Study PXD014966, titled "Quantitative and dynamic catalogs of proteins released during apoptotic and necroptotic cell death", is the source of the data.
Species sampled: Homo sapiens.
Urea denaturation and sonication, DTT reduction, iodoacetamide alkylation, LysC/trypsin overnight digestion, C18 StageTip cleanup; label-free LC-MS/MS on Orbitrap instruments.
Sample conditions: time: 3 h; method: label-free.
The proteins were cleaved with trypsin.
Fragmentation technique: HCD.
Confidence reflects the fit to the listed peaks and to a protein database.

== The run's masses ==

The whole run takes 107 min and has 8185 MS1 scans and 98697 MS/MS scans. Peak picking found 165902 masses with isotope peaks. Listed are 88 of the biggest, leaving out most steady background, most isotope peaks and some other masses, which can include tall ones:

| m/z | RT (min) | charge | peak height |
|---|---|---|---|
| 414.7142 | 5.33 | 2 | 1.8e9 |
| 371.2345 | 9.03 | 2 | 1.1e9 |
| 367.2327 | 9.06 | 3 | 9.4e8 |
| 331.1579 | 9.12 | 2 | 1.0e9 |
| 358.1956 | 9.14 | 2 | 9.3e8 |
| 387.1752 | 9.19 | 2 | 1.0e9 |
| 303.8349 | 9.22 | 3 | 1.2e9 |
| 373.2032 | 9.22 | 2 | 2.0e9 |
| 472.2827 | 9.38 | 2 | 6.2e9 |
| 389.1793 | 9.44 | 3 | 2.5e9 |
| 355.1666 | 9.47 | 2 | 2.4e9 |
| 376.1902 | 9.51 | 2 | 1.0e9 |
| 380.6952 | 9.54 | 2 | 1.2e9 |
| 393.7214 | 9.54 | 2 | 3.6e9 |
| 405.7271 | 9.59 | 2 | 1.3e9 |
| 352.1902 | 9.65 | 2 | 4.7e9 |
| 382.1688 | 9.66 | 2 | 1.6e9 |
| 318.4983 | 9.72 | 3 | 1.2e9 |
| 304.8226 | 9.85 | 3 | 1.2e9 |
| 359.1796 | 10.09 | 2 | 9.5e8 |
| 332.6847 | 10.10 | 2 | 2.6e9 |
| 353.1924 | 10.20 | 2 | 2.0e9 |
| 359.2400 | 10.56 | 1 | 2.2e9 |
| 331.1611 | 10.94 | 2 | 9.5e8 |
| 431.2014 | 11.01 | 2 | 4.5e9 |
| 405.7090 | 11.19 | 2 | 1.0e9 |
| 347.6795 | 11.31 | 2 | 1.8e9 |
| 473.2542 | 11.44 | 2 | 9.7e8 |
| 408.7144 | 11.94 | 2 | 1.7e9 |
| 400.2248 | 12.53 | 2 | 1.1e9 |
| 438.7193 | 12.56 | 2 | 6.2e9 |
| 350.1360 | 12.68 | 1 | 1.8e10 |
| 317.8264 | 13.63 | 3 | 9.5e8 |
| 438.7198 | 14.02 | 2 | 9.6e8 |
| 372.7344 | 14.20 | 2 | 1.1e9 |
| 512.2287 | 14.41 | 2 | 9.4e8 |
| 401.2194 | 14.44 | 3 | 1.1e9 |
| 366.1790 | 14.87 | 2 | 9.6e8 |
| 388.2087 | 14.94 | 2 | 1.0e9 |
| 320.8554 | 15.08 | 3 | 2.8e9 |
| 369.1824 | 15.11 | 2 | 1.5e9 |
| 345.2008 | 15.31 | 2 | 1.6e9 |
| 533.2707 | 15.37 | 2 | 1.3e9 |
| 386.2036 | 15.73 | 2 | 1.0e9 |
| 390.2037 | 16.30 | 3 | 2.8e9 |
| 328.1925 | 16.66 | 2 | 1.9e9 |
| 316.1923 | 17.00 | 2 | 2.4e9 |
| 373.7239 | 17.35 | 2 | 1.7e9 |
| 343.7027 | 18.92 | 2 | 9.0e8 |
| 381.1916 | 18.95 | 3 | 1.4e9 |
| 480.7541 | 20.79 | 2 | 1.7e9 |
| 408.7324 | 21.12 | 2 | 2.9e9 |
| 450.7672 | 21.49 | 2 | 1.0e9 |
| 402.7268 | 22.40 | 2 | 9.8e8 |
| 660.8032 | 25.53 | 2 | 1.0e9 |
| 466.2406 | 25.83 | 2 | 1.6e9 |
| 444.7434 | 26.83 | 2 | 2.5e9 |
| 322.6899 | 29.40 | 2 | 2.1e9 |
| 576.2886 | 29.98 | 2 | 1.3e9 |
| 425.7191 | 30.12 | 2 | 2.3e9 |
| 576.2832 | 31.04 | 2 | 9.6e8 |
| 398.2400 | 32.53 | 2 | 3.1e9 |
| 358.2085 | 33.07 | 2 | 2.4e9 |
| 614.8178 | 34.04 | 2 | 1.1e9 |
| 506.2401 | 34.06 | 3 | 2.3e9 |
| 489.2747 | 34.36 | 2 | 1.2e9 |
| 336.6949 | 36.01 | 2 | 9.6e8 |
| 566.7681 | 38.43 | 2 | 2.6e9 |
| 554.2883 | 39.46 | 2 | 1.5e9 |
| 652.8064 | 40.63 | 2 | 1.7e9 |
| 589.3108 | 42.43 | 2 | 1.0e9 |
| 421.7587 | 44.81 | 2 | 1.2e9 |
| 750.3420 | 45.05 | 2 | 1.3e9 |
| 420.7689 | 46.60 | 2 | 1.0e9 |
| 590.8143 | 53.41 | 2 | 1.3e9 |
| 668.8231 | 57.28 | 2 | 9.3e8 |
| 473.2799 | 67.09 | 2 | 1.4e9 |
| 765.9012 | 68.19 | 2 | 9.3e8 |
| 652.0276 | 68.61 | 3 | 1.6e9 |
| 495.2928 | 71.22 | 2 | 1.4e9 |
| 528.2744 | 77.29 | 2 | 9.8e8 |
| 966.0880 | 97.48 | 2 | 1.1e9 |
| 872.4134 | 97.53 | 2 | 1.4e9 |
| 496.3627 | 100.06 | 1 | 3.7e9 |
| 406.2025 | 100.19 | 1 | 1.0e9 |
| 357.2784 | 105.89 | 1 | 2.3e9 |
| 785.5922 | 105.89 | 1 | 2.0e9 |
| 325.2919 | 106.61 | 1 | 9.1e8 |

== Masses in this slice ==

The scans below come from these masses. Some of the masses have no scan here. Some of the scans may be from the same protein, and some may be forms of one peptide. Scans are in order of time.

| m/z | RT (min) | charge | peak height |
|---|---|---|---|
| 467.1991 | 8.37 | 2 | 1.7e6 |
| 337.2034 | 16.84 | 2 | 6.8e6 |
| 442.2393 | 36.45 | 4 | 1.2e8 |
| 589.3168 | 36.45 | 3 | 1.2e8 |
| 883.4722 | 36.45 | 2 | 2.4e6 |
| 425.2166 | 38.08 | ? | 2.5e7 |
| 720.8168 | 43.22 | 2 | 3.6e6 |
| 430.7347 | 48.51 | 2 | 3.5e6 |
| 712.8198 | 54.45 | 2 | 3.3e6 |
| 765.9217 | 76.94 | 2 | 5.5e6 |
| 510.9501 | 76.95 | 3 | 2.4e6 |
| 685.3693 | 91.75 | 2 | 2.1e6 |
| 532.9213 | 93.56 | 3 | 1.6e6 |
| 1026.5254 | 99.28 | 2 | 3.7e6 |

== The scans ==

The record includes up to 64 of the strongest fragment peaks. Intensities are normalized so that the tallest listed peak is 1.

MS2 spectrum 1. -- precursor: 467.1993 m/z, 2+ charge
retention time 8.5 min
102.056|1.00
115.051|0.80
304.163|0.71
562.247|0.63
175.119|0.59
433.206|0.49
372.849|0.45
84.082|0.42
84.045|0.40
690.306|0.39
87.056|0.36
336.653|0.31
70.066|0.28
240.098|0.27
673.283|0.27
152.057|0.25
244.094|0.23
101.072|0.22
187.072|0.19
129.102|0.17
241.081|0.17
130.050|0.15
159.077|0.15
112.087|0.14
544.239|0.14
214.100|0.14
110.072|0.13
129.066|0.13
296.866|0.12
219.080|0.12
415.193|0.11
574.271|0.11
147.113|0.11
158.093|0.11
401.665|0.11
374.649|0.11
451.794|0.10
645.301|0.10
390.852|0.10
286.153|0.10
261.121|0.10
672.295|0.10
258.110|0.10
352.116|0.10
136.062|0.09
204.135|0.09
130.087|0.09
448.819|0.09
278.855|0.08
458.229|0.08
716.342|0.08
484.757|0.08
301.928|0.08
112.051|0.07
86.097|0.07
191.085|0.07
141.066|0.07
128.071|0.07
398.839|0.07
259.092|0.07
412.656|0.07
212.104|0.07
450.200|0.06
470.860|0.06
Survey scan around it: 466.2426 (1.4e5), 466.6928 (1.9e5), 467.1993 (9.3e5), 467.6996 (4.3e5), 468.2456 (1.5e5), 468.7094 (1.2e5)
Possible sequences:
1) GGEQEEER 0.99
Source protein: Nuclear migration protein nudC (NUDC, Q9Y266)
Interpreted peaks:
m/z 175.119: y1 +R
m/z 304.163: y2 +E
m/z 433.206: y3 +E
m/z 562.247: y4 +E
m/z 690.306: y5 +Q
m/z 115.051: b2 +GG
m/z 244.094: b3 +E
m/z 158.093: y1-17
m/z 286.153: y2-18
m/z 415.193: y3-18
m/z 544.239: y4-18
m/z 672.295: y5-18
m/z 673.283: y5-17
m/z 336.653: y5-18^2
m/z 401.665: y6-17^2
m/z 87.056: a2
m/z 159.077: GE-28 internal
m/z 187.072: GE internal
m/z 240.098: EQ-18 internal
m/z 241.081: EE-18 internal
m/z 258.110: EQ internal
m/z 259.092: EE internal
m/z 84.045: imm. E-18
m/z 101.072: imm. Q
m/z 102.056: imm. E
m/z 112.087: imm. R-17

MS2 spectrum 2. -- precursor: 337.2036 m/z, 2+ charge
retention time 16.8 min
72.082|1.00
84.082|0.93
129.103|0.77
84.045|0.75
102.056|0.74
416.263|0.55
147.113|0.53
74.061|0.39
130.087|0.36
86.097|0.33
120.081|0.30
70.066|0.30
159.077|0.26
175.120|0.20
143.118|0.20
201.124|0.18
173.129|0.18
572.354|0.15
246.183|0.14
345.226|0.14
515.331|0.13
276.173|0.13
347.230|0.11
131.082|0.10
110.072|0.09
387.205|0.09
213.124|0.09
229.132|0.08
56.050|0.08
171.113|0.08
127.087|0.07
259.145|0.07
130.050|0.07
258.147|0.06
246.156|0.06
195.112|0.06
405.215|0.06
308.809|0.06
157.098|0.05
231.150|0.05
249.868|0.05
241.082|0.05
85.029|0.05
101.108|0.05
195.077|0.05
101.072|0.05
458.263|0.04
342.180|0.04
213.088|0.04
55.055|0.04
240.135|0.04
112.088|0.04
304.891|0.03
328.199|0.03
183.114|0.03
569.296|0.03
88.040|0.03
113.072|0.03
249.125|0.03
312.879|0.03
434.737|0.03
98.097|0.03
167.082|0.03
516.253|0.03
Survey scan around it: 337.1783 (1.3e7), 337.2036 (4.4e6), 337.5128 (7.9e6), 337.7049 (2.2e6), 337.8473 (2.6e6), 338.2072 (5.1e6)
Possible sequences:
1) TGVAVAR 0.99
Source protein: Nuclear pore membrane glycoprotein 210 (NUP210, Q8TEM1)
Interpreted peaks:
m/z 175.120: y1 +R
m/z 246.156: y2 +A
m/z 345.226: y3 +V
m/z 416.263: y4 +A
m/z 515.331: y5 +V
m/z 572.354: y6 +G
m/z 159.077: b2 +TG
m/z 258.147: b3 +V
m/z 229.132: y2-17
m/z 240.135: b3-18
m/z 74.061: a1
m/z 131.082: a2
m/z 328.199: parent-18^2
m/z 72.082: imm. V
m/z 112.088: imm. R-17

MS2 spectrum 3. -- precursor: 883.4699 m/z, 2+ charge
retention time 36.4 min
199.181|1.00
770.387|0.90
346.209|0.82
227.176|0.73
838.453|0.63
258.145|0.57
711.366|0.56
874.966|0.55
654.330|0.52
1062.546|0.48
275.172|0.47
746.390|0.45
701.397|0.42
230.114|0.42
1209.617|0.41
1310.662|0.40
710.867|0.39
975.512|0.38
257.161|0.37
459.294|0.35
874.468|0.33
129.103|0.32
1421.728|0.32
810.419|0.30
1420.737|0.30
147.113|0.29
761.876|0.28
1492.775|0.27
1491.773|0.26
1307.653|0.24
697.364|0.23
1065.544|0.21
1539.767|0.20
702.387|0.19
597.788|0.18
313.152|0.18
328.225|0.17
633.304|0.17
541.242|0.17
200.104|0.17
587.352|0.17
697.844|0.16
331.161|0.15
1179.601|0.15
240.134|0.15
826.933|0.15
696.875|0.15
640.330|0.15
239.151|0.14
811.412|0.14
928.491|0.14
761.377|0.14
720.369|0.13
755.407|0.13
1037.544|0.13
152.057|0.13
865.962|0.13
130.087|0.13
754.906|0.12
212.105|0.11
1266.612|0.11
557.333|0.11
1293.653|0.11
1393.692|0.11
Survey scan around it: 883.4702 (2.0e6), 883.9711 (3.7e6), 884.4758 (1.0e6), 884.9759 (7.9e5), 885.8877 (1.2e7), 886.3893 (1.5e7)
Possible sequences:
1) LITQTFSHHNQLAQK 0.99
Source protein: Nuclear migration protein nudC (NUDC, Q9Y266)
Interpreted peaks:
m/z 147.113: y1 +K
m/z 275.172: y2 +Q
m/z 346.209: y3 +A
m/z 459.294: y4 +L
m/z 587.352: y5 +Q
m/z 701.397: y6 +N
m/z 838.453: y7 +H
m/z 975.512: y8 +H
m/z 1062.546: y9 +S
m/z 1209.617: y10 +F
m/z 1310.662: y11 +T
m/z 1539.767: y13 +TQ
m/z 770.387: y13^2
m/z 826.933: y14^2 +I
m/z 227.176: b2 +LI
m/z 328.225: b3 +T
m/z 557.333: b5 +QT
m/z 928.491: b8 +FSH
m/z 1065.544: b9 +H
m/z 1179.601: b10 +N
m/z 1307.653: b11 +Q
m/z 654.330: b11^2
m/z 1420.737: b12 +L
m/z 710.867: b12^2
m/z 1491.773: b13 +A
m/z 746.390: b13^2
m/z 810.419: b14^2 +Q
m/z 129.103: y1-18
m/z 130.087: y1-17
m/z 257.161: y2-18
m/z 258.145: y2-17
m/z 761.377: y13-18^2
m/z 761.876: y13-17^2
m/z 199.181: a2
m/z 874.468: parent-18^2
m/z 874.966: parent-17^2
m/z 200.104: AQ internal
m/z 212.105: TQ-18 internal
m/z 230.114: TQ internal
m/z 313.152: TQT-18 internal
m/z 331.161: TQT internal
m/z 711.366: b12^2+i
m/z 1421.728: b12+i
m/z 1492.775: b13+i

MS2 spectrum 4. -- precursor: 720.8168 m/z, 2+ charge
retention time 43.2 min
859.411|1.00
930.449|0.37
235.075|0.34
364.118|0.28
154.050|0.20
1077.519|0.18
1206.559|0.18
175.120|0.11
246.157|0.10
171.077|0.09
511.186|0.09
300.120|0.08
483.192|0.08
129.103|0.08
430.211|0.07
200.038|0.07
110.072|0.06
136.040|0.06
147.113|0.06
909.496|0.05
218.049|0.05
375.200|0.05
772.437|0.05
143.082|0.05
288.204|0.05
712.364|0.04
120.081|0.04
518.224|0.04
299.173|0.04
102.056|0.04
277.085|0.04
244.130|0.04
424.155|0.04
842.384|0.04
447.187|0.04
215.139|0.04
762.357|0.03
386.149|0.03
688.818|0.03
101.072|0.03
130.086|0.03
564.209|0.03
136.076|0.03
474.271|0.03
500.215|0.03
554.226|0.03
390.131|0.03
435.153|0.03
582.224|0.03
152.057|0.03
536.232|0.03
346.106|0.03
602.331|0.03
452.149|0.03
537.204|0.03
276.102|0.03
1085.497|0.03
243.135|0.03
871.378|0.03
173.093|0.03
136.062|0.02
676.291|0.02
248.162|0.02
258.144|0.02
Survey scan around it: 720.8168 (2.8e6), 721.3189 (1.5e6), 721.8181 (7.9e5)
Possible sequences:
1) SM(ox)EFAPC(cam)QVEAR 0.99
Source protein: Nuclear pore membrane glycoprotein 210 (NUP210, Q8TEM1)
Interpreted peaks:
m/z 175.120: y1 +R
m/z 246.157: y2 +A
m/z 375.200: y3 +E
m/z 474.271: y4 +V
m/z 602.331: y5 +Q
m/z 762.357: y6 +C(cam)
m/z 859.411: y7 +P
m/z 430.211: y7^2
m/z 930.449: y8 +A
m/z 1077.519: y9 +F
m/z 1206.559: y10 +E
m/z 235.075: b2 +SM(ox)
m/z 364.118: b3 +E
m/z 511.186: b4 +F
m/z 582.224: b5 +A
m/z 842.384: y7-17
m/z 171.077: b2-64
m/z 300.120: b3-64
m/z 346.106: b3-18
m/z 447.187: b4-64
m/z 518.224: b5-64
m/z 564.209: b5-18
m/z 483.192: a4
m/z 554.226: a5
m/z 688.818: parent-64^2
m/z 277.085: M(ox)E internal
m/z 386.149: PC(cam)Q internal
m/z 424.155: M(ox)EF internal
m/z 101.072: imm. Q
m/z 102.056: imm. E
m/z 120.081: imm. F

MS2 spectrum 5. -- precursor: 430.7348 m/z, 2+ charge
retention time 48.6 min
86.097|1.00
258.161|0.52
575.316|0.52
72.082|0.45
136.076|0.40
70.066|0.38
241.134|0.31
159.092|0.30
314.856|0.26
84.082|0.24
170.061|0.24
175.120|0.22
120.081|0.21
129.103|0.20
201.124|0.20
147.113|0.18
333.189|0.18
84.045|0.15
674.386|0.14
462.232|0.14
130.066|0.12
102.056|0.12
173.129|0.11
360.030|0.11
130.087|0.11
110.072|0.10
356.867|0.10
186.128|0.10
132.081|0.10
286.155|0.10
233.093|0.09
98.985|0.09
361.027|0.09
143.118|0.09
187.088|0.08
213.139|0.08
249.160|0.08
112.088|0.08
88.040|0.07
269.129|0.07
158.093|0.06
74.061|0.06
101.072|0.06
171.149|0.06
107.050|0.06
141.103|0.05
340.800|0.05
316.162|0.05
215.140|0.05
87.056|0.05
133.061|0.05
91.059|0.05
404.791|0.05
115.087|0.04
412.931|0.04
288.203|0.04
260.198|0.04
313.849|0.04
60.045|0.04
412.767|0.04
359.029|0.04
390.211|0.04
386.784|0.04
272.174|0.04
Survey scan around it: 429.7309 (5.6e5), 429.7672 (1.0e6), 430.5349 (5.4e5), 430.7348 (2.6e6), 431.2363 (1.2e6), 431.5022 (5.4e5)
Possible sequences:
1) WVLETGR 0.99
Source protein: Nuclear pore membrane glycoprotein 210 (NUP210, Q8TEM1)
Interpreted peaks:
m/z 175.120: y1 +R
m/z 333.189: y3 +TG
m/z 462.232: y4 +E
m/z 575.316: y5 +L
m/z 674.386: y6 +V
m/z 286.155: b2 +WV
m/z 158.093: y1-17
m/z 316.162: y3-17
m/z 258.161: a2
m/z 72.082: imm. V
m/z 74.061: imm. T
m/z 84.045: imm. E-18
m/z 86.097: imm. L/I
m/z 102.056: imm. E
m/z 112.088: imm. R-17
m/z 159.092: imm. W

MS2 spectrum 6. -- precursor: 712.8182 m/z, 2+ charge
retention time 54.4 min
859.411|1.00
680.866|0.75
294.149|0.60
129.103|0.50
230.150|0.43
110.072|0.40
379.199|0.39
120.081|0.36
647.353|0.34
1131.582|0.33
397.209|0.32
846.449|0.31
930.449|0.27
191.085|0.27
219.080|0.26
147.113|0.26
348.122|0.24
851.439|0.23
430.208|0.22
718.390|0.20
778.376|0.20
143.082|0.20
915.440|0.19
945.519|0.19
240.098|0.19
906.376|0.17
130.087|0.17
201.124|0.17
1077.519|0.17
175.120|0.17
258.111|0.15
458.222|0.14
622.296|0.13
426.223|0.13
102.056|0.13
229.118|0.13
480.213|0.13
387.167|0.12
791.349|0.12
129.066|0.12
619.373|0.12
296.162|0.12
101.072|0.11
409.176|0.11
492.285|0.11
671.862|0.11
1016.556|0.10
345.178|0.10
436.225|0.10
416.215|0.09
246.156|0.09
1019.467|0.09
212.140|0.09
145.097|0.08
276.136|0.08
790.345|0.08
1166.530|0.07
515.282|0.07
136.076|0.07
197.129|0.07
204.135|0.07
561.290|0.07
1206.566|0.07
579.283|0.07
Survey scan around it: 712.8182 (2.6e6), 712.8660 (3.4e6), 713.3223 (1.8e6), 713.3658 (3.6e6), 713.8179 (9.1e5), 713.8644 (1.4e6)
Compared with scan 4, this peptide measures about 16.00 Da lighter. Shared peaks include that scan's y1, y2, y7, y7^2, y8, y9 and y10. Moved by the same mass: that scan's b2 to 219.080, b3 to 348.122.
Possible sequences:
1) SMEFAPC(cam)QVEAR 0.99
Source protein: Nuclear pore membrane glycoprotein 210 (NUP210, Q8TEM1)
Interpreted peaks:
m/z 175.120: y1 +R
m/z 246.156: y2 +A
m/z 859.411: y7
m/z 430.208: y7^2
m/z 930.449: y8 +A
m/z 1077.519: y9 +F
m/z 1206.566: y10 +E
m/z 219.080: b2 +SM
m/z 348.122: b3 +E
m/z 191.085: a2
m/z 101.072: imm. Q
m/z 102.056: imm. E
m/z 120.081: imm. F

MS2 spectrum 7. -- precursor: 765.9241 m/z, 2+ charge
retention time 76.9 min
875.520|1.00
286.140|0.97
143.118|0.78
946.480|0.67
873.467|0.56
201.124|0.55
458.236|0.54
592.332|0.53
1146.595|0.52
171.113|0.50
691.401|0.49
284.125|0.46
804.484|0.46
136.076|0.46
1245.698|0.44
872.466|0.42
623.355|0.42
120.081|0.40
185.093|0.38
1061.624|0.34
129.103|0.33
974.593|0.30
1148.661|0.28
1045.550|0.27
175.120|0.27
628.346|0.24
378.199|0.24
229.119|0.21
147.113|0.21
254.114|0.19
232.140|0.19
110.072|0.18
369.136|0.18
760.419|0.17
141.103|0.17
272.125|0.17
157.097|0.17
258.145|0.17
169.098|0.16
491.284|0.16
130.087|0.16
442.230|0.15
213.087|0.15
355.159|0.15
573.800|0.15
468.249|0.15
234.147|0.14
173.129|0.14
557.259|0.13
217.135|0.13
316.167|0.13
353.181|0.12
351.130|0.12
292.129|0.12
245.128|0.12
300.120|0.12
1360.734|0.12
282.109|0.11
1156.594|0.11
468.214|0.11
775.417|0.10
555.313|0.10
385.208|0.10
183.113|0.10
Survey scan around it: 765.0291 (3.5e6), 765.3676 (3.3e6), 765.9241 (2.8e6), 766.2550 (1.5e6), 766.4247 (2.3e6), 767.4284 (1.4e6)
Possible sequences:
1) AVDPSSVALVTLGSSK 0.99
Source protein: Nuclear pore membrane glycoprotein 210 (NUP210, Q8TEM1)
Interpreted peaks:
m/z 147.113: y1 +K
m/z 234.147: y2 +S
m/z 378.199: y4 +GS
m/z 491.284: y5 +L
m/z 592.332: y6 +T
m/z 691.401: y7 +V
m/z 804.484: y8 +L
m/z 875.520: y9 +A
m/z 974.593: y10 +V
m/z 1061.624: y11 +S
m/z 1148.661: y12 +S
m/z 1245.698: y13 +P
m/z 623.355: y13^2
m/z 1360.734: y14 +D
m/z 171.113: b2 +AV
m/z 286.140: b3 +D
m/z 557.259: b6 +PSS
m/z 129.103: y1-18
m/z 130.087: y1-17
m/z 143.118: a2
m/z 258.145: a3
m/z 157.097: PS-28 internal
m/z 173.129: VT-28 internal
m/z 183.113: VT-18 internal
m/z 185.093: PS internal
m/z 201.124: VT internal
m/z 213.087: DP internal
m/z 254.114: PSS-18 internal
m/z 272.125: PSS internal
m/z 282.109: DPS-18 internal
m/z 300.120: DPS internal
m/z 442.230: PSSVA internal
m/z 555.313: PSSVAL internal
Likely co-fragmented peptide: SAYQTIDSAEAPADPFAVPEGR (3+, m/z 764.70): y1 175.120, y2 232.140, y4 458.236, y6 628.346, y7 775.417, y8 872.466

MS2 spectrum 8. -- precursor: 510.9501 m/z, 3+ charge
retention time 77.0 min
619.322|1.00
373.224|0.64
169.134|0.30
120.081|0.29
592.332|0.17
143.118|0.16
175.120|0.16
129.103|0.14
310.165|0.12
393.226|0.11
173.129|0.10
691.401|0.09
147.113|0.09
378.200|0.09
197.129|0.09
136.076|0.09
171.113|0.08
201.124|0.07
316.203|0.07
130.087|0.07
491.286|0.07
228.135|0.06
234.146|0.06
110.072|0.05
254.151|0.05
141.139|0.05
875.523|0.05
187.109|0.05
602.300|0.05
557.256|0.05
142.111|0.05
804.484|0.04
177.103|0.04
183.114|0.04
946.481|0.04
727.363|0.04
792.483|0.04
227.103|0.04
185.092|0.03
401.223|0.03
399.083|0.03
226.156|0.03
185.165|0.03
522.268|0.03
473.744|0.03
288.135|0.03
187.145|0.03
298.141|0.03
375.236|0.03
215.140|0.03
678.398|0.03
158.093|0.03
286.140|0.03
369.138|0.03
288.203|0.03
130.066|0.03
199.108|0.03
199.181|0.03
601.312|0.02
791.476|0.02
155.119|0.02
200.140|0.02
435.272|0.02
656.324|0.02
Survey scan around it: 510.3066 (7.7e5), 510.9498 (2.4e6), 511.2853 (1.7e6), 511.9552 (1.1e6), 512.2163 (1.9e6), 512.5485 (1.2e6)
Same neutral mass as scan 7, in a different charge state and at about the same time. Shared peaks include that scan's y1, y2, y4, y5, y6, y7, y8 and y9.
Possible sequences:
1) AVDPSSVALVTLGSSK 0.99
Source protein: Nuclear pore membrane glycoprotein 210 (NUP210, Q8TEM1)
Interpreted peaks:
m/z 147.113: y1 +K
m/z 234.146: y2 +S
m/z 378.200: y4 +GS
m/z 491.286: y5 +L
m/z 592.332: y6 +T
m/z 691.401: y7 +V
m/z 804.484: y8 +L
m/z 875.523: y9 +A
m/z 171.113: b2 +AV
m/z 286.140: b3 +D
m/z 557.256: b6 +PSS
m/z 656.324: b7 +V
m/z 727.363: b8 +A
m/z 129.103: y1-18
m/z 130.087: y1-17
m/z 143.118: a2

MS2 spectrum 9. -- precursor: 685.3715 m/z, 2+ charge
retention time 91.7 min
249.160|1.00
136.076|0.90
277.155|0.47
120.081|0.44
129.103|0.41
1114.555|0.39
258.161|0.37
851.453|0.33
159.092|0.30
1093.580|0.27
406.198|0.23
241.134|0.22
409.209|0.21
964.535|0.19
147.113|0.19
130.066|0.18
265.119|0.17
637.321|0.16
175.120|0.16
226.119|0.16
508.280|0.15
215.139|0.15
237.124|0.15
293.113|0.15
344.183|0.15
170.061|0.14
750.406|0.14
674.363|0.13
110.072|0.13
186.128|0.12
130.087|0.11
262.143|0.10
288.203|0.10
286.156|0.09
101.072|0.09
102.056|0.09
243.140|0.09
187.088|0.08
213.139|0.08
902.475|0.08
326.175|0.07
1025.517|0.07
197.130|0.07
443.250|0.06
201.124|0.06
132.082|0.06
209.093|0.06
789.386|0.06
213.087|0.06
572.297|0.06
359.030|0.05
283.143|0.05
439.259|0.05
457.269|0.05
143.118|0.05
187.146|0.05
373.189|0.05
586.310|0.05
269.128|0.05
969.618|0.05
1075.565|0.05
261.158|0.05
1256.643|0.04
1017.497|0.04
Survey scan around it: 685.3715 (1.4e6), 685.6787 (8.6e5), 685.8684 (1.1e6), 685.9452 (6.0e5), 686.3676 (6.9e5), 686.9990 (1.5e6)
Possible sequences:
1) LYEITIEVFDK 0.90
Source protein: Nuclear pore membrane glycoprotein 210 (NUP210, Q8TEM1)
Interpreted peaks:
m/z 147.113: y1 +K
m/z 262.143: y2 +D
m/z 409.209: y3 +F
m/z 508.280: y4 +V
m/z 637.321: y5 +E
m/z 750.406: y6 +I
m/z 851.453: y7 +T
m/z 964.535: y8 +I
m/z 1093.580: y9 +E
m/z 1256.643: y10 +Y
m/z 277.155: b2 +LY
m/z 406.198: b3 +E
m/z 129.103: y1-18
m/z 130.087: y1-17
m/z 1075.565: y9-18
m/z 249.160: a2
m/z 187.146: IT-28 internal
m/z 197.130: IT-18 internal
m/z 215.139: IT internal
m/z 265.119: YE-28 internal
m/z 293.113: YE internal
m/z 344.183: EIT internal
m/z 443.250: TIEV internal
m/z 457.269: EITI internal
m/z 102.056: imm. E
m/z 120.081: imm. F
m/z 136.076: imm. Y
Likely co-fragmented peptide: WVTYFNKPDIDAWELR (3+, m/z 685.01): y1 175.120, b2 286.156, y2 288.203, y5 674.363, y6 789.386, y7 902.475, y8 1017.497, y9 1114.555

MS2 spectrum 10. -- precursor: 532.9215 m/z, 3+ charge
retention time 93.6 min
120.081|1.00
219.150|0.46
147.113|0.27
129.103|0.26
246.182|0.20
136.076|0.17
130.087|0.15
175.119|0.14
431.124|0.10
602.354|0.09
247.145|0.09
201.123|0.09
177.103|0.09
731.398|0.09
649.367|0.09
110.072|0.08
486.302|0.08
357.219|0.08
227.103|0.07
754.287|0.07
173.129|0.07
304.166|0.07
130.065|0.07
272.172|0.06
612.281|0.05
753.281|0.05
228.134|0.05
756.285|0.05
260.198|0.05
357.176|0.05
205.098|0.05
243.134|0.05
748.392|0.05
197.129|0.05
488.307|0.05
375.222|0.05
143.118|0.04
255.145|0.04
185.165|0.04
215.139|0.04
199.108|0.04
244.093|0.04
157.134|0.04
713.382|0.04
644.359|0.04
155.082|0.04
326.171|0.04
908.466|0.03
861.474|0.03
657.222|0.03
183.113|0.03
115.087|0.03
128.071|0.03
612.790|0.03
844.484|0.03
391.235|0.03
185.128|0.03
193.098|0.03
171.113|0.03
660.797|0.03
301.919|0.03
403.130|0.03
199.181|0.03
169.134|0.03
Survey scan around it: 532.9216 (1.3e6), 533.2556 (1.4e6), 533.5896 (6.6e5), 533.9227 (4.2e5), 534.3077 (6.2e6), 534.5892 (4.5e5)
Possible sequences:
1) VFGAPEVLENLEVK and an iron(III) ion in place of three protons (+52.911 Da), position not fixed by the fragments 0.90
Source protein: Nuclear pore membrane glycoprotein 210 (NUP210, Q8TEM1)
Interpreted peaks:
m/z 147.113: y1 +K
m/z 246.182: y2 +V
m/z 375.222: y3 +E
m/z 488.307: y4 +L
m/z 602.354: y5 +N
m/z 731.398: y6 +E
m/z 844.484: y7 +L
m/z 247.145: b2 +VF
m/z 304.166: b3 +G
m/z 753.281: b7
m/z 129.103: y1-18
m/z 130.087: y1-17
m/z 357.219: y3-18
m/z 713.382: y6-18
m/z 219.150: a2
m/z 177.103: FG-28 internal
m/z 205.098: FG internal
m/z 215.139: LE-28 internal
m/z 228.134: NL internal
m/z 243.134: LE internal
m/z 244.093: EN internal
m/z 357.176: LEN internal
m/z 120.081: imm. F

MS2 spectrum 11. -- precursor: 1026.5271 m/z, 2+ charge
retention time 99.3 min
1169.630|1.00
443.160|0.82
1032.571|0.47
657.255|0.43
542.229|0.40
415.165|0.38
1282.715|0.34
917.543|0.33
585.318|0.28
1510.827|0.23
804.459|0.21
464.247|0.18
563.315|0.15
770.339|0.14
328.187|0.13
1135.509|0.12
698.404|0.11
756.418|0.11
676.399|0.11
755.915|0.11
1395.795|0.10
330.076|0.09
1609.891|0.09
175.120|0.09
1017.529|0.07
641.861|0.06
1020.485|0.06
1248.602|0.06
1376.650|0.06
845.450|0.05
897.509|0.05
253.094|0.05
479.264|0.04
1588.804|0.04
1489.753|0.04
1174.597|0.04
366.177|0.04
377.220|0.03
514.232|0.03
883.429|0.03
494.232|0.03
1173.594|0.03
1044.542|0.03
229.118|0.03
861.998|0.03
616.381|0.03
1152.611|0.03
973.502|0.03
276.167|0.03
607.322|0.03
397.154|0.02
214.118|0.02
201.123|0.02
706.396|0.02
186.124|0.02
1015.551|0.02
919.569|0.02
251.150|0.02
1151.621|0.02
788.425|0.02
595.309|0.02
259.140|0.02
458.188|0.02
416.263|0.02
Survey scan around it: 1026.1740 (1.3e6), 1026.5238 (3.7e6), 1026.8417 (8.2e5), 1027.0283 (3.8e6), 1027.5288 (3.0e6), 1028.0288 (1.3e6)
Possible sequences:
1) C(pyrocam)DAIVDLIHDIQIVSTTR 0.75
Source protein: Nuclear pore membrane glycoprotein 210 (NUP210, Q8TEM1), if the peptide is right
Interpreted peaks:
m/z 175.120: y1 +R
m/z 276.167: y2 +T
m/z 464.247: y4 +ST
m/z 563.315: y5 +V
m/z 676.399: y6 +I
m/z 804.459: y7 +Q
m/z 917.543: y8 +I
m/z 1032.571: y9 +D
m/z 1169.630: y10 +H
m/z 585.318: y10^2
m/z 1282.715: y11 +I
m/z 641.861: y11^2
m/z 1395.795: y12 +L
m/z 698.404: y12^2
m/z 1510.827: y13 +D
m/z 755.915: y13^2
m/z 1609.891: y14 +V
m/z 861.998: y15^2 +I
m/z 897.509: y16^2 +A
m/z 330.076: b3 +C(pyrocam)DA
m/z 443.160: b4 +I
m/z 542.229: b5 +V
m/z 657.255: b6 +D
m/z 770.339: b7 +L
m/z 883.429: b8 +I
m/z 1020.485: b9 +H
m/z 1135.509: b10 +D
m/z 1248.602: b11 +I
m/z 1376.650: b12 +Q
m/z 1588.804: b14 +IV
m/z 259.140: y2-17
m/z 1015.551: y9-17
m/z 1151.621: y10-18
m/z 1152.611: y10-17
m/z 415.165: a4
m/z 514.232: a5
m/z 1017.529: parent-18^2
m/z 201.123: DL-28 internal
m/z 229.118: DL internal
m/z 251.150: IH internal
m/z 253.094: HD internal
m/z 328.187: IVD internal
m/z 366.177: IHD internal
m/z 479.264: DLIH internal
m/z 756.418: y13^2+i

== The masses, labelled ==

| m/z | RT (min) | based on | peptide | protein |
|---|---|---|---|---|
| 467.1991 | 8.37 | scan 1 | GGEQEEER | NUDC |
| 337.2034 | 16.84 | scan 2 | TGVAVAR | NUP210 |
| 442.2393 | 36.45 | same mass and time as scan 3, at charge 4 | LITQTFSHHNQLAQK | NUDC |
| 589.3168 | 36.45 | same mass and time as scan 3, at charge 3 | LITQTFSHHNQLAQK | NUDC |
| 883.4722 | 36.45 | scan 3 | LITQTFSHHNQLAQK | NUDC |
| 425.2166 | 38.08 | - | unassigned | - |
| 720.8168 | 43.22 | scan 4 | SM(ox)EFAPC(cam)QVEAR | NUP210 |
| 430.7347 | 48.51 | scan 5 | WVLETGR | NUP210 |
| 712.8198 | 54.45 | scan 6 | SMEFAPC(cam)QVEAR | NUP210 |
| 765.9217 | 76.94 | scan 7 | AVDPSSVALVTLGSSK | NUP210 |
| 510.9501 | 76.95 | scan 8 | AVDPSSVALVTLGSSK | NUP210 |
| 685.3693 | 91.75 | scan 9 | LYEITIEVFDK | NUP210 |
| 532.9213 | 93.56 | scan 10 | VFGAPEVLENLEVK with an iron(III) ion in place of three protons (+52.911 Da); the site is not settled | NUP210 |
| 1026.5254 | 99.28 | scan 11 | C(pyrocam)DAIVDLIHDIQIVSTTR (uncertain) | NUP210, if the peptide is right |

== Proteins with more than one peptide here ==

- Scans 1 and 3: 2 peptides of Nuclear migration protein nudC (NUDC, Q9Y266). These scans cover residues 2-9 and 54-68 of its 331 residues.
- Scans 2, 4, 5, 6, 7, 8, 9 and 10: 6 peptides of Nuclear pore membrane glycoprotein 210 (NUP210, Q8TEM1). These scans cover residues 358-375, 537-548, 645-660, 1522-1528 and 1711-1724 of its 1887 residues. Scan 11 may belong here too.